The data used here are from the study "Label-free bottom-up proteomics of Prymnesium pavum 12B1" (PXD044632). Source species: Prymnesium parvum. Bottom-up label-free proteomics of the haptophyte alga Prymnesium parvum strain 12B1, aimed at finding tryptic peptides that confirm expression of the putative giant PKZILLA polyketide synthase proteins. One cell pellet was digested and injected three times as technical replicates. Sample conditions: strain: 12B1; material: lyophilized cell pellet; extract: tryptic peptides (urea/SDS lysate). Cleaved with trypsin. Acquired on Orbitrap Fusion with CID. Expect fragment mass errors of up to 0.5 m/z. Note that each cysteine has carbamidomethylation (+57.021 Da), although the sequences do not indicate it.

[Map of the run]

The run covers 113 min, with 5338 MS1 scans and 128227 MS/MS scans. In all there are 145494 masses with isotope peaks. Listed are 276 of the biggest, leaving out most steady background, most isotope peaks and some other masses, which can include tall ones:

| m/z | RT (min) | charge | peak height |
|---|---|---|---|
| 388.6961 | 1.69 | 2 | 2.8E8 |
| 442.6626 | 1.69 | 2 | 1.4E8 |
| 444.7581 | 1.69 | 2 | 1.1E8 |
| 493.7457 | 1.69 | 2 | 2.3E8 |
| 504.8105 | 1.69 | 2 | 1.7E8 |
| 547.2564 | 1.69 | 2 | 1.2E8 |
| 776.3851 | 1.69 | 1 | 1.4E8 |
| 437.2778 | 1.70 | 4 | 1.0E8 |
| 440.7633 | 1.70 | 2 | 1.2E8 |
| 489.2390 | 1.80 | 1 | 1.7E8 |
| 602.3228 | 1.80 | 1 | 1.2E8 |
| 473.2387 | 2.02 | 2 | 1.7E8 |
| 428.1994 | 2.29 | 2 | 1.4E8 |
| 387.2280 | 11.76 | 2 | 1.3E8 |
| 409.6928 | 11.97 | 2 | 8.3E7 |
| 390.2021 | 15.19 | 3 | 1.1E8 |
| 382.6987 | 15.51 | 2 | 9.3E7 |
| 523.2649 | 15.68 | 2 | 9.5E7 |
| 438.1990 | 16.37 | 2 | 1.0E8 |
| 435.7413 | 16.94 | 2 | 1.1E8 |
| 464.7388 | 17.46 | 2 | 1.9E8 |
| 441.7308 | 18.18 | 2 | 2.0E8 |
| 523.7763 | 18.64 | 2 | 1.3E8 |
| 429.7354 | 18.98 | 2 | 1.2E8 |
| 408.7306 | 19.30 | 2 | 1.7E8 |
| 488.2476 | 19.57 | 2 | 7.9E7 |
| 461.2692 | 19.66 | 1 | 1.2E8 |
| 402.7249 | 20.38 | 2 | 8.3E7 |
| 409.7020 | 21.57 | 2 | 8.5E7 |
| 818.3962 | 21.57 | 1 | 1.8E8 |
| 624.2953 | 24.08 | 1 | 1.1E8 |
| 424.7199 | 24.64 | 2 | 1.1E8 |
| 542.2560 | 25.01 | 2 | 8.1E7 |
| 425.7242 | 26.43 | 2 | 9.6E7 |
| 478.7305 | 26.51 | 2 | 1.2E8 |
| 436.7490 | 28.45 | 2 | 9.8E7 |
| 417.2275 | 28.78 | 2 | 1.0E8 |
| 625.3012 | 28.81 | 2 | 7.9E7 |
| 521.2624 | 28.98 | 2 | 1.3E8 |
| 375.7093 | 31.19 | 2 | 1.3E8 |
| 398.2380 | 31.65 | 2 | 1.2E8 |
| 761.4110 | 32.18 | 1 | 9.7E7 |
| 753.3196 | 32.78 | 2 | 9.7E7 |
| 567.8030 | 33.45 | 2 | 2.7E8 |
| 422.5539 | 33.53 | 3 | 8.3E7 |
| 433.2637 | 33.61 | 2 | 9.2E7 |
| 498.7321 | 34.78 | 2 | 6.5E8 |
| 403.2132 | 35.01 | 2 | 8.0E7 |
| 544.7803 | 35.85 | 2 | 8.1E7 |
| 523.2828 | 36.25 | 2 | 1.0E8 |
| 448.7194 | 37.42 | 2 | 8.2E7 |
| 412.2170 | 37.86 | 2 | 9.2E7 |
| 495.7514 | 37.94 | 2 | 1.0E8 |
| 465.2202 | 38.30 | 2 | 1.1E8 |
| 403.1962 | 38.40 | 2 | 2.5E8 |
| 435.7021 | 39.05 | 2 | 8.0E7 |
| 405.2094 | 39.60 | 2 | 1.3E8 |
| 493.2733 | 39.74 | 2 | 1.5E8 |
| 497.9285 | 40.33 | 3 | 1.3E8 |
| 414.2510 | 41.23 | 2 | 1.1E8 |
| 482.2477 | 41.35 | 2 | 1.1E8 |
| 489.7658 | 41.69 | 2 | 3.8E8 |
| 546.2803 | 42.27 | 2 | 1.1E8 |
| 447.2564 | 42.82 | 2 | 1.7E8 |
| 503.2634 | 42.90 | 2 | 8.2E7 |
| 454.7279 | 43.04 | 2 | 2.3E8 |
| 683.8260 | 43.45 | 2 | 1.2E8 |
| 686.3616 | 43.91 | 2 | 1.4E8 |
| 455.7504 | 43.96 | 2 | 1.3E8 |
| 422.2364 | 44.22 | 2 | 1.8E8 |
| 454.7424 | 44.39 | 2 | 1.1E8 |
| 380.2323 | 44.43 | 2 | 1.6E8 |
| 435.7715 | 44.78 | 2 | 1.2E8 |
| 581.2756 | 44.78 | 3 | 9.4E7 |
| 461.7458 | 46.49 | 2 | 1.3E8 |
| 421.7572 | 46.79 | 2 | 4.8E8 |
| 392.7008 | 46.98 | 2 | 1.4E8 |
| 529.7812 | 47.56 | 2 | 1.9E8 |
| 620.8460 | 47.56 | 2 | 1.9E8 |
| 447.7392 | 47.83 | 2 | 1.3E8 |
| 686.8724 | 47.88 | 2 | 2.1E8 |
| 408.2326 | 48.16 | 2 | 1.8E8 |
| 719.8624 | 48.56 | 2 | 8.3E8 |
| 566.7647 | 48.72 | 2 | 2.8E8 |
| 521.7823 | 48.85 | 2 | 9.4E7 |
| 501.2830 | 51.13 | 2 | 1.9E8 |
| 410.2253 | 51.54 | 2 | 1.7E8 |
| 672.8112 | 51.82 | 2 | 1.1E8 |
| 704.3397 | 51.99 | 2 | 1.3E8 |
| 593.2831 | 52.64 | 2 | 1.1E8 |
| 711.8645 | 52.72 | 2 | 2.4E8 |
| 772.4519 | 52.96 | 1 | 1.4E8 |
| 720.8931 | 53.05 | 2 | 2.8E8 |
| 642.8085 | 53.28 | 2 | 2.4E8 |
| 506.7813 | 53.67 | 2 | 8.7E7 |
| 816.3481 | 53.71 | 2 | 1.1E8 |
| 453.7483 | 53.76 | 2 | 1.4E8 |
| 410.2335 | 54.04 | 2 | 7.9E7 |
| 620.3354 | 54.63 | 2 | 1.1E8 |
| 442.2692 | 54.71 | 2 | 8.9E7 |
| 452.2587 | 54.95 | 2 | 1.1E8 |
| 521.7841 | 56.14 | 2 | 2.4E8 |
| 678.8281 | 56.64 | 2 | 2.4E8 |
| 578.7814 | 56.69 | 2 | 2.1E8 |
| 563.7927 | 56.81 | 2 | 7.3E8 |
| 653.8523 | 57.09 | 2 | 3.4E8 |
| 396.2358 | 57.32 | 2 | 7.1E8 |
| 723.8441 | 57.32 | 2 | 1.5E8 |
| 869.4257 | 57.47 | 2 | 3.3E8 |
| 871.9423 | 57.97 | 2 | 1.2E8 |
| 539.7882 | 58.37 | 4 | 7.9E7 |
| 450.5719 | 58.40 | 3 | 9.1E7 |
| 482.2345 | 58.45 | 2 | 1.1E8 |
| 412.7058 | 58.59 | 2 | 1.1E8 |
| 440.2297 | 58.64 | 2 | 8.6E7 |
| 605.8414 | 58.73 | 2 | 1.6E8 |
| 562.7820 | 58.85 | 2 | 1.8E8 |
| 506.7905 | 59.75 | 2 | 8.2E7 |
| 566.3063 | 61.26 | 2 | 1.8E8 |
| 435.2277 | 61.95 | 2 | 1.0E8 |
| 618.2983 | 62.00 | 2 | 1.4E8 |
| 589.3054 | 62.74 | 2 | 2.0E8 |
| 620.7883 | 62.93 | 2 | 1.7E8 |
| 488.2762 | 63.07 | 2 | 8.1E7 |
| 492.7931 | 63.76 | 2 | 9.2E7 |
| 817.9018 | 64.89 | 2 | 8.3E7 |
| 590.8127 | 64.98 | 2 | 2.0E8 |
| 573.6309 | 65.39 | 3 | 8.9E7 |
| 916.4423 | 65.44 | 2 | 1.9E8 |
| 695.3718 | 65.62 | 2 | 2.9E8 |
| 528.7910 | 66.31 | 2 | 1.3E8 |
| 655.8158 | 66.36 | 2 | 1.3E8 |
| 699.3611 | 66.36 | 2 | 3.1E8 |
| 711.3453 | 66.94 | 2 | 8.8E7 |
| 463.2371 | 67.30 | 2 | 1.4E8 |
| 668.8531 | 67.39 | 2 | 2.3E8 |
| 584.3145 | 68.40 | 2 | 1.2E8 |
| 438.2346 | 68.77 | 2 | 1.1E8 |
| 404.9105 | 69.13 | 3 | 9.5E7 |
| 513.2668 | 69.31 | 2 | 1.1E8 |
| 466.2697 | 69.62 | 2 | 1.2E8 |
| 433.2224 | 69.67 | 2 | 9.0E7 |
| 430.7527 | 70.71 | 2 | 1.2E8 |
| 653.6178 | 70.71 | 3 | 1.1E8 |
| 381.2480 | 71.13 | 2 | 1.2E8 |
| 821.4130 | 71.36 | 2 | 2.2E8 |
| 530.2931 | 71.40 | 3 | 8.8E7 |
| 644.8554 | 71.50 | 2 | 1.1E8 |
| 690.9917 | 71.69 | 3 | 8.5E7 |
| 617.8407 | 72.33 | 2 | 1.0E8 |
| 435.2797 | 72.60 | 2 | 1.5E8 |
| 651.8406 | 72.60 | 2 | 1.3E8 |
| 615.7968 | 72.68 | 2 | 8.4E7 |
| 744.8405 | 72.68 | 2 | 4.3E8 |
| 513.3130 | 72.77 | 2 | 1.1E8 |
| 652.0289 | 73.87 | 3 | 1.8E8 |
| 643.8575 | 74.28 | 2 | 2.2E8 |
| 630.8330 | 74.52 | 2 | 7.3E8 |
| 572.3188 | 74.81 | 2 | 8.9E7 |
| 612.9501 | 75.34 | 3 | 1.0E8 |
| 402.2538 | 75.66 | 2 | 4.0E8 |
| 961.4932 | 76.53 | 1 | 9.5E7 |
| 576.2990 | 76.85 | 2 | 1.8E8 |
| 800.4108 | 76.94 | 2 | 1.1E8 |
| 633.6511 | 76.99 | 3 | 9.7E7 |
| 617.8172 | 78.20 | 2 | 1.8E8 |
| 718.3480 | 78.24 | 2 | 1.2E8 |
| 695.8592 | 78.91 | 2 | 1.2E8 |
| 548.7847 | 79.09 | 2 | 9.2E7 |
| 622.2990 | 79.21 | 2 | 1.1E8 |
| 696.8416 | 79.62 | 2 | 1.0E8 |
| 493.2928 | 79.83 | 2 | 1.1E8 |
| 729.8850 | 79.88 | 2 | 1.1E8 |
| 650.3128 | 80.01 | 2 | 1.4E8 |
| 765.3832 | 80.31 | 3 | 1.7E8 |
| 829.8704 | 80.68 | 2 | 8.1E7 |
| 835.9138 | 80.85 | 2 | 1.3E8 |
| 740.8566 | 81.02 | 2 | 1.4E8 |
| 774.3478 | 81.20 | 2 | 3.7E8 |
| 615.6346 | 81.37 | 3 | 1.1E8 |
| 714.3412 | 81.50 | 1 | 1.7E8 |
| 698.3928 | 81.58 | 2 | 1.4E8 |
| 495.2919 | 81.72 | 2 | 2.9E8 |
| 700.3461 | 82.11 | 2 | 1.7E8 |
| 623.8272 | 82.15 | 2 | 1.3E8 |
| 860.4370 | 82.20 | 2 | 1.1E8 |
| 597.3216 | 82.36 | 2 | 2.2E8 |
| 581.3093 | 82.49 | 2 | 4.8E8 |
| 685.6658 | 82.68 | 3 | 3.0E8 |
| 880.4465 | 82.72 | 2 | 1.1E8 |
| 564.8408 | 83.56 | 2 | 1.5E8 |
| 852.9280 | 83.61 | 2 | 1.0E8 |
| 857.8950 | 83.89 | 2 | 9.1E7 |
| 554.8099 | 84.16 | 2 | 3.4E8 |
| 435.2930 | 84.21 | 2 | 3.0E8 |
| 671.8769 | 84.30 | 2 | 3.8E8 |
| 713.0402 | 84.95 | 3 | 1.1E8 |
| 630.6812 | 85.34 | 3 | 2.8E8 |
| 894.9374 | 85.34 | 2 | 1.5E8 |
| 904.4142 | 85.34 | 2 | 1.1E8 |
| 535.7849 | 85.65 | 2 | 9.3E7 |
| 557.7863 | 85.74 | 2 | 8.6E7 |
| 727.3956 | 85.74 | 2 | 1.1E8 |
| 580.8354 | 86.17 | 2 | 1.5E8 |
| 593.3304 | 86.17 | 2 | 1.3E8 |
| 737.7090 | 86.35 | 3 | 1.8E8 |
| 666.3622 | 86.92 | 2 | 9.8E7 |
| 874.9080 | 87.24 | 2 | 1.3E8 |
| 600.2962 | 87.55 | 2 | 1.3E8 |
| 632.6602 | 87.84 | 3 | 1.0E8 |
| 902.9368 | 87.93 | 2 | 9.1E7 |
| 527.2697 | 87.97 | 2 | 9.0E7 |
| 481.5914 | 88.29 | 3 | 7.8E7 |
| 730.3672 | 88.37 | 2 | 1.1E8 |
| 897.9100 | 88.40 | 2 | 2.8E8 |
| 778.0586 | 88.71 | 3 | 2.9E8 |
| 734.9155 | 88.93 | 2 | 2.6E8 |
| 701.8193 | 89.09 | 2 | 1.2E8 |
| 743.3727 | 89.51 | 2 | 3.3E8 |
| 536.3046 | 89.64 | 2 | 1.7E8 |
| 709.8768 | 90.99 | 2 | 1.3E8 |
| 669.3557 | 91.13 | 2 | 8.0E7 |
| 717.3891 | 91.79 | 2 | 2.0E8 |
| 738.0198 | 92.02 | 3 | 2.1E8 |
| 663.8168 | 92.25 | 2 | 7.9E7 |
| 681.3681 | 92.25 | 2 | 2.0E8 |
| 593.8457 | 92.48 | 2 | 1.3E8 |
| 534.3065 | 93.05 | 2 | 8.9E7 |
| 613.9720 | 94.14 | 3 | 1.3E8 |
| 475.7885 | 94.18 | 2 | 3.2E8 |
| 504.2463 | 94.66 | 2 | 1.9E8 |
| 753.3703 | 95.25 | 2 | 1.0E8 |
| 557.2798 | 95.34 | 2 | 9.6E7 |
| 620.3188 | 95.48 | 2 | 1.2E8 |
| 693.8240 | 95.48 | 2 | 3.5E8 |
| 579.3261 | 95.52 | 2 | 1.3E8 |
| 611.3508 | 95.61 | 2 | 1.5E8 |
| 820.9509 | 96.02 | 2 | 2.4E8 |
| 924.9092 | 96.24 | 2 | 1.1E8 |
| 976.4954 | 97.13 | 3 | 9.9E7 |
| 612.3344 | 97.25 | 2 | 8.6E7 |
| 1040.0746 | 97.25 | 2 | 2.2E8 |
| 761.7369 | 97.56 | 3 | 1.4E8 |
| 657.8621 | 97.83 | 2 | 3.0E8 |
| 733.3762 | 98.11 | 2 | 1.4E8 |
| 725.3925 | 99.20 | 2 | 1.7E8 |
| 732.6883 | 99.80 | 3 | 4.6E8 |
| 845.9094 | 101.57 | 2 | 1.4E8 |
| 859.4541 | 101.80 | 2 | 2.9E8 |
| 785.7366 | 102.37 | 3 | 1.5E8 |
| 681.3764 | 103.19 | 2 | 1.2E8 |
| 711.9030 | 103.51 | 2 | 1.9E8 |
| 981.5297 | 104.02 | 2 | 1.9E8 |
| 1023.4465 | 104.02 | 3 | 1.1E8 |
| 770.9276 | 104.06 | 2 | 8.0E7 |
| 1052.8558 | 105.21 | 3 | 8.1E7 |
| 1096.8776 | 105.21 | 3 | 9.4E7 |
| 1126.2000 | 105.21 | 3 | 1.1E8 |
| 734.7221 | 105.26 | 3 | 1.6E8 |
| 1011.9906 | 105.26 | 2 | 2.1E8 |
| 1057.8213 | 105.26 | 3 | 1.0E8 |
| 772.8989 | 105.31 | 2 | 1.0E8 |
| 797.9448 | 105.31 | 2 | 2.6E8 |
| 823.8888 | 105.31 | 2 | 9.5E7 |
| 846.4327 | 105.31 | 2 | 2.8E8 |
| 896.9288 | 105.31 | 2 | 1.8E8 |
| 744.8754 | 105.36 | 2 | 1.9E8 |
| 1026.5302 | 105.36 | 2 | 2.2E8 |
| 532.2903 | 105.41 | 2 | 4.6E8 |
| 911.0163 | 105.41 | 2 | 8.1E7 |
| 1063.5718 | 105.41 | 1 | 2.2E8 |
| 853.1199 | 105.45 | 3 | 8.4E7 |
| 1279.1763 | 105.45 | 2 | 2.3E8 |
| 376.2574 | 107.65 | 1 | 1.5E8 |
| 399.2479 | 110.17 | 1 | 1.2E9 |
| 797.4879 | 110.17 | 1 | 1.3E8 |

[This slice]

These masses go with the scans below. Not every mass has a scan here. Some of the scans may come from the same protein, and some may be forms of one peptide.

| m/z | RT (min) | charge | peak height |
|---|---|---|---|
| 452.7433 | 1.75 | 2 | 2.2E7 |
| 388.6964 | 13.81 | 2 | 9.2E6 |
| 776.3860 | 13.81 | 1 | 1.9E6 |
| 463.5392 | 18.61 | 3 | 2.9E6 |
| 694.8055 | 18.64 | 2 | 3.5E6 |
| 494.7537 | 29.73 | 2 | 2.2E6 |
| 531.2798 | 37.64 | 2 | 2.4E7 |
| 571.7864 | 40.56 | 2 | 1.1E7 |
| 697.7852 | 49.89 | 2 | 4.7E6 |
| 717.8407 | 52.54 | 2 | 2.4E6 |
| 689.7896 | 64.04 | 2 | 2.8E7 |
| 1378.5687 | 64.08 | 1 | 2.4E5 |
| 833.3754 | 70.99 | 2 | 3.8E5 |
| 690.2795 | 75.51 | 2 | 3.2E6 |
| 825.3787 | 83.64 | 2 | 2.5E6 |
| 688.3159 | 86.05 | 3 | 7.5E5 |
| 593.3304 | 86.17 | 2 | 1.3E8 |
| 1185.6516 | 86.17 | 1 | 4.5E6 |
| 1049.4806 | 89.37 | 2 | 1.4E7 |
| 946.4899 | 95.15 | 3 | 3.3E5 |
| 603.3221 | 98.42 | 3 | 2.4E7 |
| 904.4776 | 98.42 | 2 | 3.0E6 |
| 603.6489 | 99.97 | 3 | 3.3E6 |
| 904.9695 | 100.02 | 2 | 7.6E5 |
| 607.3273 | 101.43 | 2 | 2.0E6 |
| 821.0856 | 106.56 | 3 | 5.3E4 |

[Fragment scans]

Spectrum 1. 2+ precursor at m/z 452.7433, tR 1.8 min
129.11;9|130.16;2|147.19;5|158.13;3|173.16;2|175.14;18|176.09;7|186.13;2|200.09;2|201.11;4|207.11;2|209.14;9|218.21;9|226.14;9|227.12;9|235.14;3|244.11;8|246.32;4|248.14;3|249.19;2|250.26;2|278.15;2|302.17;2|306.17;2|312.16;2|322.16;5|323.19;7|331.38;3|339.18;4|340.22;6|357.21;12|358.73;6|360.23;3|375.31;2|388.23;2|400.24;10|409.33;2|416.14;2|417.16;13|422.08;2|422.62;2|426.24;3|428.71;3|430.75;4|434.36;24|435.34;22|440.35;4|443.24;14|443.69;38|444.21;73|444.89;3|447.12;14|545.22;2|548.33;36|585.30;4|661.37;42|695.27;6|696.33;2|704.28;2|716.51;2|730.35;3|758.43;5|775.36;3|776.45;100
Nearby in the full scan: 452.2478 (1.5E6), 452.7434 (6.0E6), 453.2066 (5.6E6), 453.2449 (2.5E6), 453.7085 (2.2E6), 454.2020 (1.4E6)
Peptide: KDITSNAR [0.99]
Fragment matches: y1 (175.14), y3 (360.23), y4 (447.12), y5 (548.33), y6 (661.37), y7 (776.45), b2 (244.11), b3 (357.21), b7 (730.35), y1-NH3 (158.13), y7-H2O (758.43), b2-H2O (226.14), b3-H2O (339.18), b3-NH3 (340.22), b4-H2O (440.35), precursor-H2O++ (444.21)

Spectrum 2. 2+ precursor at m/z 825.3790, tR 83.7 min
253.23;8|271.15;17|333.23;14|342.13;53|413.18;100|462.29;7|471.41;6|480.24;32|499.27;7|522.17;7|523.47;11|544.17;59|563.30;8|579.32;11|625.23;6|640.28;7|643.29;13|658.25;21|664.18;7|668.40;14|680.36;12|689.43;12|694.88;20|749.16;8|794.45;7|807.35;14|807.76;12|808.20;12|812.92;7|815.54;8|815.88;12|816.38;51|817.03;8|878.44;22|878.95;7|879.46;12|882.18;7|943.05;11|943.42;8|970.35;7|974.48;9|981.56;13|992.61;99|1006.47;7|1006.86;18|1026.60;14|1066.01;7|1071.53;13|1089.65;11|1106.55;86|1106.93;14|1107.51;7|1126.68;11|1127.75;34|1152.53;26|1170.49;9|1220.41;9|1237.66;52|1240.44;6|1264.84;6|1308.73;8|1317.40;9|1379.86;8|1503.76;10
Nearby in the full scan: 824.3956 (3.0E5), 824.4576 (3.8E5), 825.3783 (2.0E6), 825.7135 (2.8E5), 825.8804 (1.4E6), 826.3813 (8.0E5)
Peptide: [Formyl]-NQAAMNPTNTVFDAK [0.90]
Fragment matches: y3 (333.23), y4 (480.24), y5 (579.32), y6 (680.36), y7 (794.45), y9 (992.61), y10 (1106.55), y11 (1237.66), y12 (1308.73), y13 (1379.86), b2 (271.15), b3 (342.13), b4 (413.18), b5 (544.17), b6 (658.25), b9 (970.35), b10 (1071.53), b11 (1170.49), b14 (1503.76), y4-H2O (462.29), y8-NH3 (878.44), y9-H2O (974.48), b2-H2O (253.23), b6-H2O (640.28), b11-H2O (1152.53), precursor-H2O++ (816.38)

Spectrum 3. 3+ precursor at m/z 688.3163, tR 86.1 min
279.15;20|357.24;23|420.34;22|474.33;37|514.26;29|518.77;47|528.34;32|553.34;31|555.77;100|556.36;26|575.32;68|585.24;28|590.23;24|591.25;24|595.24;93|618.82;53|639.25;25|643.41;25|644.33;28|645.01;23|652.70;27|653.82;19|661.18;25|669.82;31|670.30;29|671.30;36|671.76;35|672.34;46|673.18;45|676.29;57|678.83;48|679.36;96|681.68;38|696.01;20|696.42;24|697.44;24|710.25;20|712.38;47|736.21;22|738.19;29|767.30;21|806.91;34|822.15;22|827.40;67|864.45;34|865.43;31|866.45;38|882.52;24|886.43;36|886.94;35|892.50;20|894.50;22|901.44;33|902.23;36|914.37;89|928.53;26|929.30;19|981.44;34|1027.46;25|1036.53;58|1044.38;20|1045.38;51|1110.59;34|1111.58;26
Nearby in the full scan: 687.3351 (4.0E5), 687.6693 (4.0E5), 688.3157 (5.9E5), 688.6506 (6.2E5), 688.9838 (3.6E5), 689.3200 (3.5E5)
Peptide: DSIHPEQSAALSDFNFER [0.90]
Fragment matches: y5 (712.38), y6 (827.40), y7 (914.37), y8 (1027.46), y8++ (514.26), y10++ (585.24), b6 (679.36), b8 (894.50), b10 (1036.53), b10++ (518.77), b11++ (575.32), b12++ (618.82), b13++ (676.29), b15++ (806.91)

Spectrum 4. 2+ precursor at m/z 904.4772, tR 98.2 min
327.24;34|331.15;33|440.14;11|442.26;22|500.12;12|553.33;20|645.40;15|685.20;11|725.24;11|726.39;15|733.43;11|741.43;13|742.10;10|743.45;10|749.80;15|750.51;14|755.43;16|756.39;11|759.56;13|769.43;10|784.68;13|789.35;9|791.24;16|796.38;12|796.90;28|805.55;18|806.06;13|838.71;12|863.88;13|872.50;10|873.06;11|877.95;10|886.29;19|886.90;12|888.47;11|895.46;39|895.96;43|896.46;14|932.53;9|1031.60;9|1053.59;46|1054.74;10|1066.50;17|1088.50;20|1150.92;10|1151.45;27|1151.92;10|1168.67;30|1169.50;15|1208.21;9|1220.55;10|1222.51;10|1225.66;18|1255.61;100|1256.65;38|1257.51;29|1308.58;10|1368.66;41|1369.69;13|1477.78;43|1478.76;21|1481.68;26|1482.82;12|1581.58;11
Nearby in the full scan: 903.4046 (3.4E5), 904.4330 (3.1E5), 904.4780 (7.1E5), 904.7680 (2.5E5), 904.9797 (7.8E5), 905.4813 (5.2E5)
Peptide: VVQLLSDFFNGKEPSK [0.99]
Fragment matches: y3 (331.15), y6 (645.40), y7 (759.56), y9 (1053.59), y10 (1168.67), y11 (1255.61), y12 (1368.66), y13 (1481.68), y14++ (805.55), b3 (327.24), b5 (553.33), b7 (755.43), b11 (1220.55), b13 (1477.78), y4-H2O (442.26), y8-H2O (888.47), b9-H2O (1031.60), y7-H2O or y13++ (741.43), precursor-H2O++ (895.96), y9 13C (1054.74), y10 13C (1169.50), y11 13C (1256.65), y12 13C (1369.69), b13 13C (1478.76), y13 13C (1482.82)

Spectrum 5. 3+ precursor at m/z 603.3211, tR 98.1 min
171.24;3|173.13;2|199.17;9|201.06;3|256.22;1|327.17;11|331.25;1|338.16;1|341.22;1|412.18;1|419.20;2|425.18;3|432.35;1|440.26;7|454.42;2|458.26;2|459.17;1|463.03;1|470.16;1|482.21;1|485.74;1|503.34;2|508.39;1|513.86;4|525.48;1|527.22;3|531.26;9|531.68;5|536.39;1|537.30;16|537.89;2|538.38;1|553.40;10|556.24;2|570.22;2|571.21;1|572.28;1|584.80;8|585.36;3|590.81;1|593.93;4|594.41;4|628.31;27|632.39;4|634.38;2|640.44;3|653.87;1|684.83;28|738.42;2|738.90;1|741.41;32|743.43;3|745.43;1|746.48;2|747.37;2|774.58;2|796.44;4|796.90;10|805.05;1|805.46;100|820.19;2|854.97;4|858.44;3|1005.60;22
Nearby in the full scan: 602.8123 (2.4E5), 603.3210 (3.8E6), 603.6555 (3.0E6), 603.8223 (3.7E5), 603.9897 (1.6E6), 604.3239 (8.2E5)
Same neutral mass as scan 4, at another charge and at about the same time. The peaks in common include scan 4's b3, b5 and y14++.
Peptide: VVQLLSDFFNGKEPSK [0.99]
Fragment matches: y9++ (527.22), y10++ (584.80), y12++ (684.83), y13++ (741.41), y14++ (805.46), y14+++ (537.30), y15++ (854.97), b2 (199.17), b3 (327.17), b4 (440.26), b5 (553.40), b6 (640.44), y14-H2O++ (796.44), a2 (171.24), y11++ or y6-NH3 (628.31)

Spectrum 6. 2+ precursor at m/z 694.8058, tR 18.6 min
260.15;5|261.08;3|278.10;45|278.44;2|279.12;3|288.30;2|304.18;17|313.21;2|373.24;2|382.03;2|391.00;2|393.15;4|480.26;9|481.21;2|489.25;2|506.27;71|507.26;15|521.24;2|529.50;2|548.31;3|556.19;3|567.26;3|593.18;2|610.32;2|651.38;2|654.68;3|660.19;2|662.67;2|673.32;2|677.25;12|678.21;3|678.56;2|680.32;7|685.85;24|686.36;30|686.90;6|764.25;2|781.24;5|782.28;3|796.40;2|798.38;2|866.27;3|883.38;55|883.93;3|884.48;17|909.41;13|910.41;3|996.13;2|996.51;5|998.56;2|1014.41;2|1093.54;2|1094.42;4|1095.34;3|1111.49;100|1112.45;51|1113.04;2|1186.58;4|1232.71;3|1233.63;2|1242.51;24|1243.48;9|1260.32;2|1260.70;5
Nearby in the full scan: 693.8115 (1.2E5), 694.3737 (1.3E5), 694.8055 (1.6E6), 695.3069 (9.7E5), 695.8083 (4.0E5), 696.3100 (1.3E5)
Peptide: RFSDSSTQSDMK [0.99]
Fragment matches: y2 (278.10), y3 (393.15), y4 (480.26), y7 (796.40), y8 (883.38), y9 (998.56), b2 (304.18), b4 (506.27), b5 (593.18), b6 (680.32), b7 (781.24), b8 (909.41), b9 (996.51), b10 (1111.49), b11 (1242.51), y2-H2O (260.15), y8-NH3 (866.27), b3-H2O (373.24), b4-NH3 (489.25), b7-NH3 (764.25), b10-H2O (1093.54), b10-NH3 (1094.42), precursor-H2O++ (685.85), y4 13C (481.21), b4 13C (507.26), b7 13C (782.28), b8 13C (910.41), b10-NH3 13C (1095.34), b10 13C (1112.45), b11 13C (1243.48)

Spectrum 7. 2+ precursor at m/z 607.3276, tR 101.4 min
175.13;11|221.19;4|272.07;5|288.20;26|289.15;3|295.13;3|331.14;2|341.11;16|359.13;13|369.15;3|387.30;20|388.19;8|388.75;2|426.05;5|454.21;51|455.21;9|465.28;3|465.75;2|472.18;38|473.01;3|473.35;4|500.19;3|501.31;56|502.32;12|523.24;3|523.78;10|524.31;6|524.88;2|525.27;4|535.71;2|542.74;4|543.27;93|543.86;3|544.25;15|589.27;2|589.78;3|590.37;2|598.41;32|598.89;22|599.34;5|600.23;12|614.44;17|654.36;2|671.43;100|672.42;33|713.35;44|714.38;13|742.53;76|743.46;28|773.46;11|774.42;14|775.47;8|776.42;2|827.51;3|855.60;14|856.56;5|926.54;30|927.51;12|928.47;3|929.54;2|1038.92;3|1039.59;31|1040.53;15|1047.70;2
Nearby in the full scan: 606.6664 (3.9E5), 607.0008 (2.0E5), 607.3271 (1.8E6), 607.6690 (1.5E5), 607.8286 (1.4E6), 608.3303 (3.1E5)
Peptide: [Formyl]-DAGSIAGLNVLR [0.90]
Fragment matches: y1 (175.13), y2 (288.20), y3 (387.30), y4 (501.31), y5 (614.44), y6 (671.43), y7 (742.53), y8 (855.60), b3 (272.07), b4 (359.13), b5 (472.18), b6 (543.27), b7 (600.23), b8 (713.35), b9 (827.51), b10 (926.54), b11 (1039.59), y6-NH3 (654.36), b4-H2O (341.11), b5-H2O (454.21), a4 (331.14), precursor-H2O++ (598.41), b5-H2O 13C (455.21), b5 13C (473.01), y4 13C (502.32), y6 13C (672.42), b8 13C (714.38), y7 13C (743.46), y8 13C (856.56), b10 13C (927.51), b11 13C (1040.53)

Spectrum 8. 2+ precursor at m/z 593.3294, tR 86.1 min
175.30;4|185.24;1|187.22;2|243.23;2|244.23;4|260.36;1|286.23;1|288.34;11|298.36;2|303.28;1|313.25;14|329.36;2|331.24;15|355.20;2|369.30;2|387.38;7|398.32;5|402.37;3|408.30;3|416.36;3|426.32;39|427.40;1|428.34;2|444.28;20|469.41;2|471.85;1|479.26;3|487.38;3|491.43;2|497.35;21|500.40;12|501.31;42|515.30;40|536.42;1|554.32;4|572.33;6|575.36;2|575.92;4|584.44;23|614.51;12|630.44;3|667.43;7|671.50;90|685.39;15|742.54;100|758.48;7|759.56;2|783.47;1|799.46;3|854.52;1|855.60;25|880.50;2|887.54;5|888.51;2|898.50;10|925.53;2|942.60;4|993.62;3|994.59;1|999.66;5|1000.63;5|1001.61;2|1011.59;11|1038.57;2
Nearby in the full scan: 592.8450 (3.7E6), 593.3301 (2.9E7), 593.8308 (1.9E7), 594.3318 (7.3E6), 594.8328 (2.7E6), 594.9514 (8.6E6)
Compared with scan 7, the neutral mass is about 28.00 Da lighter. The peaks in common include that scan's y1, y2, y3, y4, y5, y6, y7 and y8. Shifted by that mass: that scan's b3 to 244.23, b4 to 331.24, b5 to 444.28, b6 to 515.30, b7 to 572.33.
Peptide: DAGSIAGLNVLR [0.99]
Fragment matches: y1 (175.30), y2 (288.34), y3 (387.38), y4 (501.31), y5 (614.51), y6 (671.50), y7 (742.54), y8 (855.60), y9 (942.60), y10 (999.66), y10++ (500.40), b2 (187.22), b3 (244.23), b4 (331.24), b5 (444.28), b6 (515.30), b7 (572.33), b8 (685.39), b9 (799.46), b10 (898.50), b11 (1011.59), y3-H2O (369.30), b4-H2O (313.25), b5-H2O (426.32), b6-H2O (497.35), b7-H2O (554.32), b8-H2O (667.43), b11-H2O (993.62), a5 (416.36), a6 (487.38), precursor-H2O++ (584.44), b5-H2O 13C (427.40)

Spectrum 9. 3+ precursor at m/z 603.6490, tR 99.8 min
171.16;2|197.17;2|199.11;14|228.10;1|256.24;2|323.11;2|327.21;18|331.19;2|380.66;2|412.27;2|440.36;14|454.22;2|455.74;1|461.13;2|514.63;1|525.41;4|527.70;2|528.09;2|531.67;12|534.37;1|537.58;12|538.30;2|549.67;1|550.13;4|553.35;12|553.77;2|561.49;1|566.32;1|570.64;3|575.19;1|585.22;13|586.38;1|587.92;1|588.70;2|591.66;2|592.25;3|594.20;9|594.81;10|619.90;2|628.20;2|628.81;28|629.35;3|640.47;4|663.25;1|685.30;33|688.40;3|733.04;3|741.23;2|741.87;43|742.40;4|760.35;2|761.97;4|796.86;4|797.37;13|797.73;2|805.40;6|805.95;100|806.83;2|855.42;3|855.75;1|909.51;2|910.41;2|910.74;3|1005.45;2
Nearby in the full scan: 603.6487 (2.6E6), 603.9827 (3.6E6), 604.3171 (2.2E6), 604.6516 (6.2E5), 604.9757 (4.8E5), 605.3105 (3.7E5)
Against scan 5, this peptide measures about 0.98 Da heavier. Shared peaks include that scan's b5, b6, y10++, y12++, y13++, y14++, y14+++ and y15++.
Peptide: VVQLLSDFFN[Deamidated]GKEPSK [0.95]
Fragment matches: y6++ (323.11), y10++ (585.22), y11++ (628.81), y12++ (685.30), y13++ (741.87), y14++ (805.95), y14+++ (537.58), y15++ (855.42), y15+++ (570.64), b2 (199.11), b3 (327.21), b4 (440.36), b5 (553.35), b6 (640.47), y13-H2O++ (733.04), y14-H2O++ (796.86), y14-H2O+++ (531.67), a4 (412.27)

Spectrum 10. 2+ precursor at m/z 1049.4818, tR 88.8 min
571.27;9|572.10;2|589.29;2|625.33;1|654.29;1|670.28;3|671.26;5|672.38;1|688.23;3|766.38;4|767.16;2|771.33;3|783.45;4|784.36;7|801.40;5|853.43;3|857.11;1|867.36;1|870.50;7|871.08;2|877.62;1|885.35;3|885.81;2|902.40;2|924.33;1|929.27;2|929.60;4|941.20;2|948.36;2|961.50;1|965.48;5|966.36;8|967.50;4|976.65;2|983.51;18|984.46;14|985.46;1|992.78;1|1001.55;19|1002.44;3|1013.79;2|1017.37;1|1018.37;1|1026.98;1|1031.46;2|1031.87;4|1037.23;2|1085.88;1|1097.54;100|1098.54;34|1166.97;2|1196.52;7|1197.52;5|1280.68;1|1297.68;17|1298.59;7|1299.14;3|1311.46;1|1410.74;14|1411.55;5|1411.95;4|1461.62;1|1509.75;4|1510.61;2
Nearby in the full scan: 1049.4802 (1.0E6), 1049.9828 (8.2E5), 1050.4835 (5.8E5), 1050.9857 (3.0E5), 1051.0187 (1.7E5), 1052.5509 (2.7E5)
Peptide: ECNNAVITVPAYFNDSQR [0.99]
Fragment matches: y6 (766.38), y7 (929.60), y9 (1097.54), y10 (1196.52), y11 (1297.68), y12 (1410.74), y13 (1509.75), b5 (589.29), b6 (688.23), b7 (801.40), b9 (1001.55), b5-H2O (571.27), b6-H2O (670.28), b6-NH3 (671.26), b7-H2O (783.45), b7-NH3 (784.36), b8-NH3 (885.35), b9-H2O (983.51), b5-H2O 13C (572.10), b6-NH3 13C (672.38), b9 13C (1002.44), y10 13C (1197.52), y11 13C (1298.59), y12 13C (1411.55), y13 13C (1510.61)

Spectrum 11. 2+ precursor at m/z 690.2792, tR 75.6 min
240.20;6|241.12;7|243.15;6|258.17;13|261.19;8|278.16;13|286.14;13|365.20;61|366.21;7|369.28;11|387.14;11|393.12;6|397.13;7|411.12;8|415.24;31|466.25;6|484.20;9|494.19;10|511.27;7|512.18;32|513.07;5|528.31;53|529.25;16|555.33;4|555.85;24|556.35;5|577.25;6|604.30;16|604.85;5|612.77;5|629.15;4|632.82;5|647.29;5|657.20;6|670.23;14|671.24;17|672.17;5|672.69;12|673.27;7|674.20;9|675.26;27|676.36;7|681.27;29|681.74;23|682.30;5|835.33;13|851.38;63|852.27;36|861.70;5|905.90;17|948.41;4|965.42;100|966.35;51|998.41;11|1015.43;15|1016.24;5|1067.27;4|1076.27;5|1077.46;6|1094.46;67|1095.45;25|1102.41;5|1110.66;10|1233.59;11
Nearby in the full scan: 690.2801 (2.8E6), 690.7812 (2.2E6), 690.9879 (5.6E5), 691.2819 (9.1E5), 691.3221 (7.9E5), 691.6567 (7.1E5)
Peptide: N[Deamidated]GLENYCYSMK [0.99]
Fragment matches: y2 (278.16), y3 (365.20), y4 (528.31), y6 (851.38), y7 (965.42), y8 (1094.46), y9++ (604.30), y10++ (632.82), b3 (286.14), b4 (415.24), b8 (1015.43), b9 (1102.41), b10 (1233.59), y2-NH3 (261.19), y5-H2O (670.23), y5-NH3 (671.24), y7-NH3 (948.41), y8-NH3 (1077.46), b4-H2O (397.13), b6-NH3 (675.26), b7-NH3 (835.33), b8-NH3 (998.41), a3 (258.17), a4 (387.14), precursor-H2O++ (681.27), y3 13C (366.21), y5-NH3 13C (672.17), b6-NH3 13C (676.36), y7 13C (966.35), b8 13C (1016.24), y8 13C (1095.45)

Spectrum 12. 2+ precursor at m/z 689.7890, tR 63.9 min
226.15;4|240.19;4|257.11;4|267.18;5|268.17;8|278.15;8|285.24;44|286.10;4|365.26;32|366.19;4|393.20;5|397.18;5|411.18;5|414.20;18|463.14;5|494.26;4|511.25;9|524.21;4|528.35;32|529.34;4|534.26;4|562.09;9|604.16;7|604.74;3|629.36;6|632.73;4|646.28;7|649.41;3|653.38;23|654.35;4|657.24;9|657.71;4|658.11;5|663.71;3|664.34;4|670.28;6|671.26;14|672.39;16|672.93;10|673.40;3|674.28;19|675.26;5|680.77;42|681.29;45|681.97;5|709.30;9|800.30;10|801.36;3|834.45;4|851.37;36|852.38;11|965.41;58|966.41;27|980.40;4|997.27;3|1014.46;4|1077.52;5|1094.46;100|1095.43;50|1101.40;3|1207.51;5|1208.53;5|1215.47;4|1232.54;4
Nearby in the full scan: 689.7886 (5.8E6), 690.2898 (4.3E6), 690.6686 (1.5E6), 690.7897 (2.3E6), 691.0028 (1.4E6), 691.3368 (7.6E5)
Against scan 11, this peptide measures about 0.98 Da lighter. Recurring here: scan 11's y2, y3, y6, y7 and y8.
Peptide: NGLENYCYSMK [0.99]
Fragment matches: y2 (278.15), y3 (365.26), y6 (851.37), y7 (965.41), y8 (1094.46), y9 (1207.51), b3 (285.24), b4 (414.20), b8 (1014.46), b9 (1101.40), b10 (1232.54), y5-H2O (670.28), y5-NH3 (671.26), y8-NH3 (1077.52), b3-H2O (267.18), b3-NH3 (268.17), b4-NH3 (397.18), b6-NH3 (674.28), b10-NH3 (1215.47), a3 (257.11), b5-NH3 or y4-NH3 (511.25), y4 or b5 (528.35), precursor-H2O++ (680.77), y3 13C (366.19), b6-NH3 13C (675.26), y6 13C (852.38), y7 13C (966.41), y8 13C (1095.43), y9 13C (1208.53)

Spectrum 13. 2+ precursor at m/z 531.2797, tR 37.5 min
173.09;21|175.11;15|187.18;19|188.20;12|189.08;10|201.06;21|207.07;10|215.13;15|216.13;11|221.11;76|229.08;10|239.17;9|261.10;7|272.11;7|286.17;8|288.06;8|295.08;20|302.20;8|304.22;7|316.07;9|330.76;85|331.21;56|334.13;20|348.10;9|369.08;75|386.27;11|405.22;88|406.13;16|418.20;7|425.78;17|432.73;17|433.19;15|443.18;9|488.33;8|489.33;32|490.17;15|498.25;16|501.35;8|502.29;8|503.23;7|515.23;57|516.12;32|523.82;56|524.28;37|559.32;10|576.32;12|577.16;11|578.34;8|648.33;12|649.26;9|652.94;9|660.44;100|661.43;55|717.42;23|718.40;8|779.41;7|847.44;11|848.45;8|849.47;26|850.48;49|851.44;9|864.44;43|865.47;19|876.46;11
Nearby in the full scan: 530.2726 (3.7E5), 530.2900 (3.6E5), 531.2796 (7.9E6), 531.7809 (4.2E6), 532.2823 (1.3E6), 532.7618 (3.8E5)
Peptide: no peptide assigned

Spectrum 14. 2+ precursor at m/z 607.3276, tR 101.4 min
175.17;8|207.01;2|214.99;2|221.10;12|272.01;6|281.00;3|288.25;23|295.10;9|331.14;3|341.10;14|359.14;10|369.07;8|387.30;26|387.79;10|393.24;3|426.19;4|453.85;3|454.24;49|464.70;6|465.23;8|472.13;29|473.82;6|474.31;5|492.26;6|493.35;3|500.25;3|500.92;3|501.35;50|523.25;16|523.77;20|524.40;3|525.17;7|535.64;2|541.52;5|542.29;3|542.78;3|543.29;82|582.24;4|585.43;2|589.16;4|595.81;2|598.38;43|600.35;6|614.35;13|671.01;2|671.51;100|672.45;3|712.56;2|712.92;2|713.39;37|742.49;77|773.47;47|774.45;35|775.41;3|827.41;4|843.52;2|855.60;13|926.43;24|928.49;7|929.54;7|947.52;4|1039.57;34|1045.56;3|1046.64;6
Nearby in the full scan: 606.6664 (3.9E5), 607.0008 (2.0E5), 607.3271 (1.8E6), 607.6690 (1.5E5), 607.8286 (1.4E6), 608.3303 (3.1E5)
The same precursor as scan 7 and at about the same time. The peaks in common include that scan's y1, y2, y3, y4, y5, y6, y7 and y8.
Peptide: [Formyl]-DAGSIAGLNVLR [0.85]; other [0.15]
Fragment matches: y1 (175.17), y2 (288.25), y3 (387.30), y4 (501.35), y5 (614.35), y6 (671.51), y7 (742.49), y8 (855.60), b2 (214.99), b4 (359.14), b6 (543.29), b7 (600.35), b8 (713.39), b9 (827.41), b10 (926.43), b11 (1039.57), b4-H2O (341.10), b5-H2O (454.24), b6-H2O (525.17), b7-H2O (582.24), a4 (331.14), b5 or y9++ (472.13), precursor-H2O++ (598.38), y6 13C (672.45)

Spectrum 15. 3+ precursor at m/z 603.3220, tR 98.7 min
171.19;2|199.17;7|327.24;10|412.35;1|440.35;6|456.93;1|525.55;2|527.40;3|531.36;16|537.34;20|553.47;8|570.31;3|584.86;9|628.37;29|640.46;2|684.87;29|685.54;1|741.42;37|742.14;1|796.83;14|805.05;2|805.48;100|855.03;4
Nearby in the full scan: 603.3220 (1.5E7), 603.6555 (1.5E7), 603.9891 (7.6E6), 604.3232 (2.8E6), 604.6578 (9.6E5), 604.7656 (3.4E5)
The same precursor as scan 5. The peaks in common include scan 5's b6, y9++, y10++, y12++, y13++, y14++, y14+++ and y15++.
Peptide: VVQLLSDFFNGKEPSK [0.90]
Fragment matches: y9++ (527.40), y10++ (584.86), y12++ (684.87), y13++ (741.42), y14++ (805.48), y14+++ (537.34), y15++ (855.03), b2 (199.17), b3 (327.24), b4 (440.35), b5 (553.47), b6 (640.46), y14-H2O+++ (531.36), y11++ or y6-NH3 (628.37), y14-H2O++ or y14-NH3++ (796.83)

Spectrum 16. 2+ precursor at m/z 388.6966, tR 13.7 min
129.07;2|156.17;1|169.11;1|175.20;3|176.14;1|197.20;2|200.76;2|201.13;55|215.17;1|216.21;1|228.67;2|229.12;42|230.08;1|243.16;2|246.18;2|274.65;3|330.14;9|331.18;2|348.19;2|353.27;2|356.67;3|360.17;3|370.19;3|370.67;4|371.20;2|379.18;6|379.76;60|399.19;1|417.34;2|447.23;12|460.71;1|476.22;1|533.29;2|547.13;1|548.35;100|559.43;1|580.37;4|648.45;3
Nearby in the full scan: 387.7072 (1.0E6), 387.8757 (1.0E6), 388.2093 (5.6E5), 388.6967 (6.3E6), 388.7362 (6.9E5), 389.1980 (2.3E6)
Against scan 1, this peptide measures about 128.09 Da lighter. Recurring here: that scan's y1, y3, y4 and y5. Shifted by that mass: scan 1's b3 to 229.12 (b2 here).
Peptide: DITSNAR [0.99]
Fragment matches: y1 (175.20), y2 (246.18), y3 (360.17), y4 (447.23), y5 (548.35), y5++ (274.65), b2 (229.12), b3 (330.14), a2 (201.13), precursor-H2O++ (379.76)

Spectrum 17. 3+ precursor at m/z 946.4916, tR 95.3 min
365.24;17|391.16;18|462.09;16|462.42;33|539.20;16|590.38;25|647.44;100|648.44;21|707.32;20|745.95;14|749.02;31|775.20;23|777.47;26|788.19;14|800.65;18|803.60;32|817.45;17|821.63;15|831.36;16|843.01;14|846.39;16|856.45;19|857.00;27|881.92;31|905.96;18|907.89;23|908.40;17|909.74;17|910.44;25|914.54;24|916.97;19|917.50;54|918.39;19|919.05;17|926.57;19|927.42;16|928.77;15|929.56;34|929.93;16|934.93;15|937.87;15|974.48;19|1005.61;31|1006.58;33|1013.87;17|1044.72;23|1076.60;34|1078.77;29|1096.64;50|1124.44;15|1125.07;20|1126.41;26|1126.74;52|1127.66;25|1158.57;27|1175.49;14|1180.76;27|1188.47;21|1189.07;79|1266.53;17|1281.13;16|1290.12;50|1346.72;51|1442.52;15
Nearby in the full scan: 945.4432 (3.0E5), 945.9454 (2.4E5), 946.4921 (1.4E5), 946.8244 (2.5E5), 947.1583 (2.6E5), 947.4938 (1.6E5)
Peptide: IGITLTSHSSEPPAVTAVASDGVGQAMLK [0.90]
Fragment matches: y3 (391.16), y4 (462.42), y5 (590.38), y6 (647.44), y8 (803.60), y10 (1005.61), y11 (1076.60), y12 (1175.49), y18++ (856.45), b9 (910.44), b11 (1126.74), b15++ (745.95), b18++ (881.92), b19++ (916.97), b24++ (1125.07), b25++ (1189.07), b27++ (1290.12), y12-NH3 (1158.57), y6 13C (648.44), b11 13C (1127.66)

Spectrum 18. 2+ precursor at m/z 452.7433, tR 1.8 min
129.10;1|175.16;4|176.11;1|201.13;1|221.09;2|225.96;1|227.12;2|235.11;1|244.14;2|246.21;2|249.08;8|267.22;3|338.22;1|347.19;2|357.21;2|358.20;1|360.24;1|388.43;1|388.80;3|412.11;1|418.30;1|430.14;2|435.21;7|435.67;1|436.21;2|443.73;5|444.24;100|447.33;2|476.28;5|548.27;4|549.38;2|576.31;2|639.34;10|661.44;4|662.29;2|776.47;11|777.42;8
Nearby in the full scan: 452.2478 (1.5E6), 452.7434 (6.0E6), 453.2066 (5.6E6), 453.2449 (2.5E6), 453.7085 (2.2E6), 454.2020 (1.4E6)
The same precursor as scan 1 and at about the same time. Recurring here: scan 1's b3, y1, y3, y5, y6 and y7.
Peptide: KDITSNAR [0.99]
Fragment matches: y1 (175.16), y2 (246.21), y3 (360.24), y5 (548.27), y6 (661.44), y7 (776.47), y7++ (388.80), b3 (357.21), b2-NH3 (227.12), precursor-H2O++ (444.24), y5 13C (549.38), y6 13C (662.29)

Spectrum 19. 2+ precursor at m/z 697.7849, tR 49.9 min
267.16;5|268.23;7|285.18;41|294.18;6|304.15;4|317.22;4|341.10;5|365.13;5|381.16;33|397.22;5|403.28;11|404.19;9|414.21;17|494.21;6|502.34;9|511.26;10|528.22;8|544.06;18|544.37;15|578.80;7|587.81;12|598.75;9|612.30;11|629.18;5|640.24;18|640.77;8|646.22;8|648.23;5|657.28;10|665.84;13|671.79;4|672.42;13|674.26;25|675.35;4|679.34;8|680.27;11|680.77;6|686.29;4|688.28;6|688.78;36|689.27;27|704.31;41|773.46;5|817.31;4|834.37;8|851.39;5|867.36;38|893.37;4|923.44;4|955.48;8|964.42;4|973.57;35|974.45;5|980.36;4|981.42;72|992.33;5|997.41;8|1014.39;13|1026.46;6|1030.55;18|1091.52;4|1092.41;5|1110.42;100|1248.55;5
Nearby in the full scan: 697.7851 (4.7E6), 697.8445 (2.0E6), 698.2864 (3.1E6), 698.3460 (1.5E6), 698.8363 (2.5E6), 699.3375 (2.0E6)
Against scan 12, the neutral mass is about 15.99 Da heavier. The peaks in common include that scan's b3, b4 and b8. Moved by the same mass: that scan's b10 to 1248.55, y2 to 294.18, y3 to 381.16, y6 to 867.36, y7 to 981.42.
Peptide: NGLENYCYSM[Oxidation]K [0.99]
Fragment matches: y2 (294.18), y3 (381.16), y4 (544.37), y5 (704.31), y6 (867.36), y7 (981.42), y8 (1110.42), y9++ (612.30), y10++ (640.77), b3 (285.18), b4 (414.21), b5 (528.22), b7 (851.39), b8 (1014.39), b10 (1248.55), y5-H2O (686.29), y7-NH3 (964.42), y8-H2O (1092.41), b3-H2O (267.16), b3-NH3 (268.23), b4-NH3 (397.22), b5-NH3 (511.26), b6-NH3 (674.26), b7-NH3 (834.37), b8-NH3 (997.41), precursor-H2O++ (688.78), b6-NH3 13C (675.35)

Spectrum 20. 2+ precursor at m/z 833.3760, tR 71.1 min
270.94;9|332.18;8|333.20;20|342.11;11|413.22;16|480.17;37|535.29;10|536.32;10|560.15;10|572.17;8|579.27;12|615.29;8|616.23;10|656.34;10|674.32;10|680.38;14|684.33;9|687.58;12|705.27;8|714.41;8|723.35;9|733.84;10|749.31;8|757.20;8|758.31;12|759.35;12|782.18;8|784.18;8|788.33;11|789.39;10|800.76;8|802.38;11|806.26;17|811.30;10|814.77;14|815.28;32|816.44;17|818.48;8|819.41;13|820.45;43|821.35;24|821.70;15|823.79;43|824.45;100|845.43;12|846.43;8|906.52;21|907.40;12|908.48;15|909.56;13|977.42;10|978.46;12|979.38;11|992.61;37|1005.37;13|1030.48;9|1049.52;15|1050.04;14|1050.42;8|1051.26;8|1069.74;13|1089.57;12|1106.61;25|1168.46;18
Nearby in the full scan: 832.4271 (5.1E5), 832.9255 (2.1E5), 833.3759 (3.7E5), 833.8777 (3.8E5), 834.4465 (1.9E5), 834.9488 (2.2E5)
Compared with scan 2, this peptide measures about 15.99 Da heavier. The peaks in common include that scan's b3, b4, y3, y4, y5, y6, y9 and y10. Shifted by that mass: that scan's b5 to 560.15, b6 to 674.32.
Peptide: [Formyl]-NQAAM[Oxidation]NPTNTVFDAK [0.90]
Fragment matches: y3 (333.20), y4 (480.17), y5 (579.27), y6 (680.38), y9 (992.61), y10 (1106.61), b3 (342.11), b4 (413.22), b5 (560.15), b6 (674.32), y10-NH3 (1089.57), b6-H2O (656.34), b11-H2O (1168.46), precursor-H2O++ (824.45)

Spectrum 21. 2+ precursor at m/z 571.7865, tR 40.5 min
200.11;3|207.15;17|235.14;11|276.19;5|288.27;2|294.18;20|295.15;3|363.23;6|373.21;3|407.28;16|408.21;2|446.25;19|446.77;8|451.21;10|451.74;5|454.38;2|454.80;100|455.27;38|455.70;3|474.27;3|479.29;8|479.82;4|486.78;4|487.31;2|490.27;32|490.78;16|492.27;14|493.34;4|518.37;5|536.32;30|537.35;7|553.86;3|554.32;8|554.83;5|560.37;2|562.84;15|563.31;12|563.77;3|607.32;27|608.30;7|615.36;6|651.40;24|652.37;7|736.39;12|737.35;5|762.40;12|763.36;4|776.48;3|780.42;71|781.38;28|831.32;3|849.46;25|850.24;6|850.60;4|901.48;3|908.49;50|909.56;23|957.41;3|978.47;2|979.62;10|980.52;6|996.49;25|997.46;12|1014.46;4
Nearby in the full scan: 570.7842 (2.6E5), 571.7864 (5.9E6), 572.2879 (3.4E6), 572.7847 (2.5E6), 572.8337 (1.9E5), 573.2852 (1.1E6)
Peptide: YAKEDEIFK [0.50]; YAKEDELFK [0.50]
Fragment matches (top candidate): y2 (294.18), y3 (407.28), y4 (536.32), y5 (651.40), y6 (780.42), y7 (908.49), y7++ (454.80), y8 (979.62), y8++ (490.27), b2 (235.14), b3 (363.23), b4 (492.27), b5 (607.32), b6 (736.39), b7 (849.46), b8 (996.49), y2-H2O (276.19), y4-H2O (518.37), y6-H2O (762.40), b4-H2O (474.27), b7-H2O (831.32), b8-H2O (978.47), a2 (207.15), precursor-H2O++ (562.84), y3 13C (408.21), b4 13C (493.34), y4 13C (537.35), b5 13C (608.30), y5 13C (652.37), b6 13C (737.35), y6 13C (781.38), y7 13C (909.56), y8 13C (980.52), b8 13C (997.46)

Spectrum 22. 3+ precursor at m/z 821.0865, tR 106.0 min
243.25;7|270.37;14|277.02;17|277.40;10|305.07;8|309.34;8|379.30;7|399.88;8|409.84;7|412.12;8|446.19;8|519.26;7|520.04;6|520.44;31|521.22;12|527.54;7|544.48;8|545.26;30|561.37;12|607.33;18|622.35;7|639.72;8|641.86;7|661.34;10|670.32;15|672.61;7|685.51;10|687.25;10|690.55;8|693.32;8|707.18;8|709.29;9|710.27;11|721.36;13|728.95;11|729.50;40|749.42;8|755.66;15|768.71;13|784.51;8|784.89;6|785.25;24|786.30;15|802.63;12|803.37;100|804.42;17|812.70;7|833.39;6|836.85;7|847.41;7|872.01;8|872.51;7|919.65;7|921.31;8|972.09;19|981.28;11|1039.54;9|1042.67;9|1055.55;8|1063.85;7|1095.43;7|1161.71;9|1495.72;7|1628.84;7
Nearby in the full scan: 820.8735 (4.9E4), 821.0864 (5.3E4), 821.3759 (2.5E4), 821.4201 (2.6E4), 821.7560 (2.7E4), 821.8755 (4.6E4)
Peptide: SINPDEAVAYGAAVQAAILSGTGSAK [0.55]; other [0.45]
Fragment matches: y3 (305.07), y6 (520.44), y7 (607.33), y9 (833.39), b4 (412.12), b17 (1628.84), y5-NH3 (446.19), b7-H2O (709.29), b7-NH3 (710.27)

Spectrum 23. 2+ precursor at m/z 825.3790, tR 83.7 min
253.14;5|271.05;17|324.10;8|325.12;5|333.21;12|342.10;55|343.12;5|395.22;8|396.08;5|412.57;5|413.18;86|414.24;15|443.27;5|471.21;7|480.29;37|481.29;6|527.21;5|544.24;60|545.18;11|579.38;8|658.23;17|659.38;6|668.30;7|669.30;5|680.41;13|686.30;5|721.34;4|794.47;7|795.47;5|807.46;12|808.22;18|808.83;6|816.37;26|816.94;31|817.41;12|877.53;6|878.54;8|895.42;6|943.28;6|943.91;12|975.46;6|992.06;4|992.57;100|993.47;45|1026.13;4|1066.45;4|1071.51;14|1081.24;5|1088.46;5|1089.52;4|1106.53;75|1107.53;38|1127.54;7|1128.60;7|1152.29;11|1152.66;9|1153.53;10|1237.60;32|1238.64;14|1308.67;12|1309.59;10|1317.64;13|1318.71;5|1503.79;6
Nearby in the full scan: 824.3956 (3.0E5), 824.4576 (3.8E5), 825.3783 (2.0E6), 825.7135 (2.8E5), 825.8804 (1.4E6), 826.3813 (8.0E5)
The same precursor as scan 2 and at about the same time. Recurring here: scan 2's y4, y5, y6, y7, y9, y10, y11 and y12.
Peptide: [Formyl]-NQAAMNPTNTVFDAK [0.85]; other [0.15]
Fragment matches: y3 (333.21), y4 (480.29), y5 (579.38), y6 (680.41), y7 (794.47), y8 (895.42), y9 (992.57), y10 (1106.53), y11 (1237.60), y12 (1308.67), b2 (271.05), b3 (342.10), b4 (413.18), b5 (544.24), b6 (658.23), b10 (1071.51), b12 (1317.64), b14 (1503.79), y8-H2O (877.53), y8-NH3 (878.54), y9-NH3 (975.46), y10-H2O (1088.46), b2-H2O (253.14), b3-H2O (324.10), b4-H2O (395.22), b5-NH3 (527.21), b11-H2O (1152.66), precursor-H2O++ (816.37), b4 13C (414.24), y4 13C (481.29), b5 13C (545.18), b6 13C (659.38), y9 13C (993.47), y10 13C (1107.53), y11 13C (1238.64), y12 13C (1309.59), b12 13C (1318.71)

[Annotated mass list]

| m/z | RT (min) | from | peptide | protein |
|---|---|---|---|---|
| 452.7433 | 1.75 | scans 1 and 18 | KDITSNAR | Heat shock protein 70 (A0AB34IEN1) |
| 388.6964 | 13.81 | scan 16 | DITSNAR | Heat shock protein 70 (A0AB34IEN1) |
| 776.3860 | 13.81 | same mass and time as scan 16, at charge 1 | DITSNAR | Heat shock protein 70 (A0AB34IEN1) |
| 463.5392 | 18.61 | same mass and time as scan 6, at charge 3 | RFSDSSTQSDMK | Heat shock protein 70 (A0AB34IEN1) |
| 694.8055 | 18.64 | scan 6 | RFSDSSTQSDMK | Heat shock protein 70 (A0AB34IEN1) |
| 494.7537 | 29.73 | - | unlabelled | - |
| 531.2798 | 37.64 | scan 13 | unlabelled | - |
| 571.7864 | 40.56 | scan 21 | YAKEDEIFK (I or L uncertain) | Heat shock protein 70 (A0AB34IEN1) |
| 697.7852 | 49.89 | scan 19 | NGLENYCYSM[Oxidation]K | Heat shock protein 70 (A0AB34IEN1) |
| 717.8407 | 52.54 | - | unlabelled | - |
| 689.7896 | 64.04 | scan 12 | NGLENYCYSMK | Heat shock protein 70 (A0AB34IEN1) |
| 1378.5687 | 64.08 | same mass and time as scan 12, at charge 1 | NGLENYCYSMK | Heat shock protein 70 (A0AB34IEN1) |
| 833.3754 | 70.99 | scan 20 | [Formyl]-NQAAM[Oxidation]NPTNTVFDAK | Heat shock protein 70 (A0AB34IEN1) |
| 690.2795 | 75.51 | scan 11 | N[Deamidated]GLENYCYSMK | Heat shock protein 70 (A0AB34IEN1) |
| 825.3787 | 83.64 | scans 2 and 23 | [Formyl]-NQAAMNPTNTVFDAK | Heat shock protein 70 (A0AB34IEN1) |
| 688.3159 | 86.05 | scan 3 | DSIHPEQSAALSDFNFER | BRO1 domain-containing protein (A0AB34IT43) |
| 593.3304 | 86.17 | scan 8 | DAGSIAGLNVLR | Heat shock protein 70 (A0AB34IEN1) |
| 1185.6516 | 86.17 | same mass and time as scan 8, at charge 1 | DAGSIAGLNVLR | Heat shock protein 70 (A0AB34IEN1) |
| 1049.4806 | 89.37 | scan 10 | ECNNAVITVPAYFNDSQR | Heat shock protein 70 (A0AB34IEN1) |
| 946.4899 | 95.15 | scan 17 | IGITLTSHSSEPPAVTAVASDGVGQAMLK | BRO1 domain-containing protein (A0AB34IT43) |
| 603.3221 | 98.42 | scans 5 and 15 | VVQLLSDFFNGKEPSK | Heat shock protein 70 (A0AB34IEN1) |
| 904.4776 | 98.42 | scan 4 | VVQLLSDFFNGKEPSK | Heat shock protein 70 (A0AB34IEN1) |
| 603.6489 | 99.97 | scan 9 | VVQLLSDFFN[Deamidated]GKEPSK | Heat shock protein 70 (A0AB34IEN1) |
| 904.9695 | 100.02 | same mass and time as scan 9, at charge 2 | VVQLLSDFFN[Deamidated]GKEPSK | Heat shock protein 70 (A0AB34IEN1) |
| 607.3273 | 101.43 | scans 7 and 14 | [Formyl]-DAGSIAGLNVLR | Heat shock protein 70 (A0AB34IEN1) |
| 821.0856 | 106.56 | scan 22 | SINPDEAVAYGAAVQAAILSGTGSAK (uncertain) | Heat shock protein 70 (A0AB34IEN1), if the peptide is right |

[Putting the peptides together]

- Scans 1, 2, 4, 5, 6, 7, 8, 9, 10, 11, 12, 14, 15, 16, 18, 19, 20, 21 and 23: 9 peptides of Heat shock protein 70 (AB1Y20_016190, A0AB34IEN1). These scans cover residues 62-76, 82-93, 144-161, 166-177, 257-264, 352-367, 531-539 and 546-556 of its 654 residues. Scan 22 may belong here too.
- Scans 3 and 17: 2 peptides of BRO1 domain-containing protein (AB1Y20_007995, A0AB34IT43). These scans cover residues 96-113 and 393-421 of its 542 residues.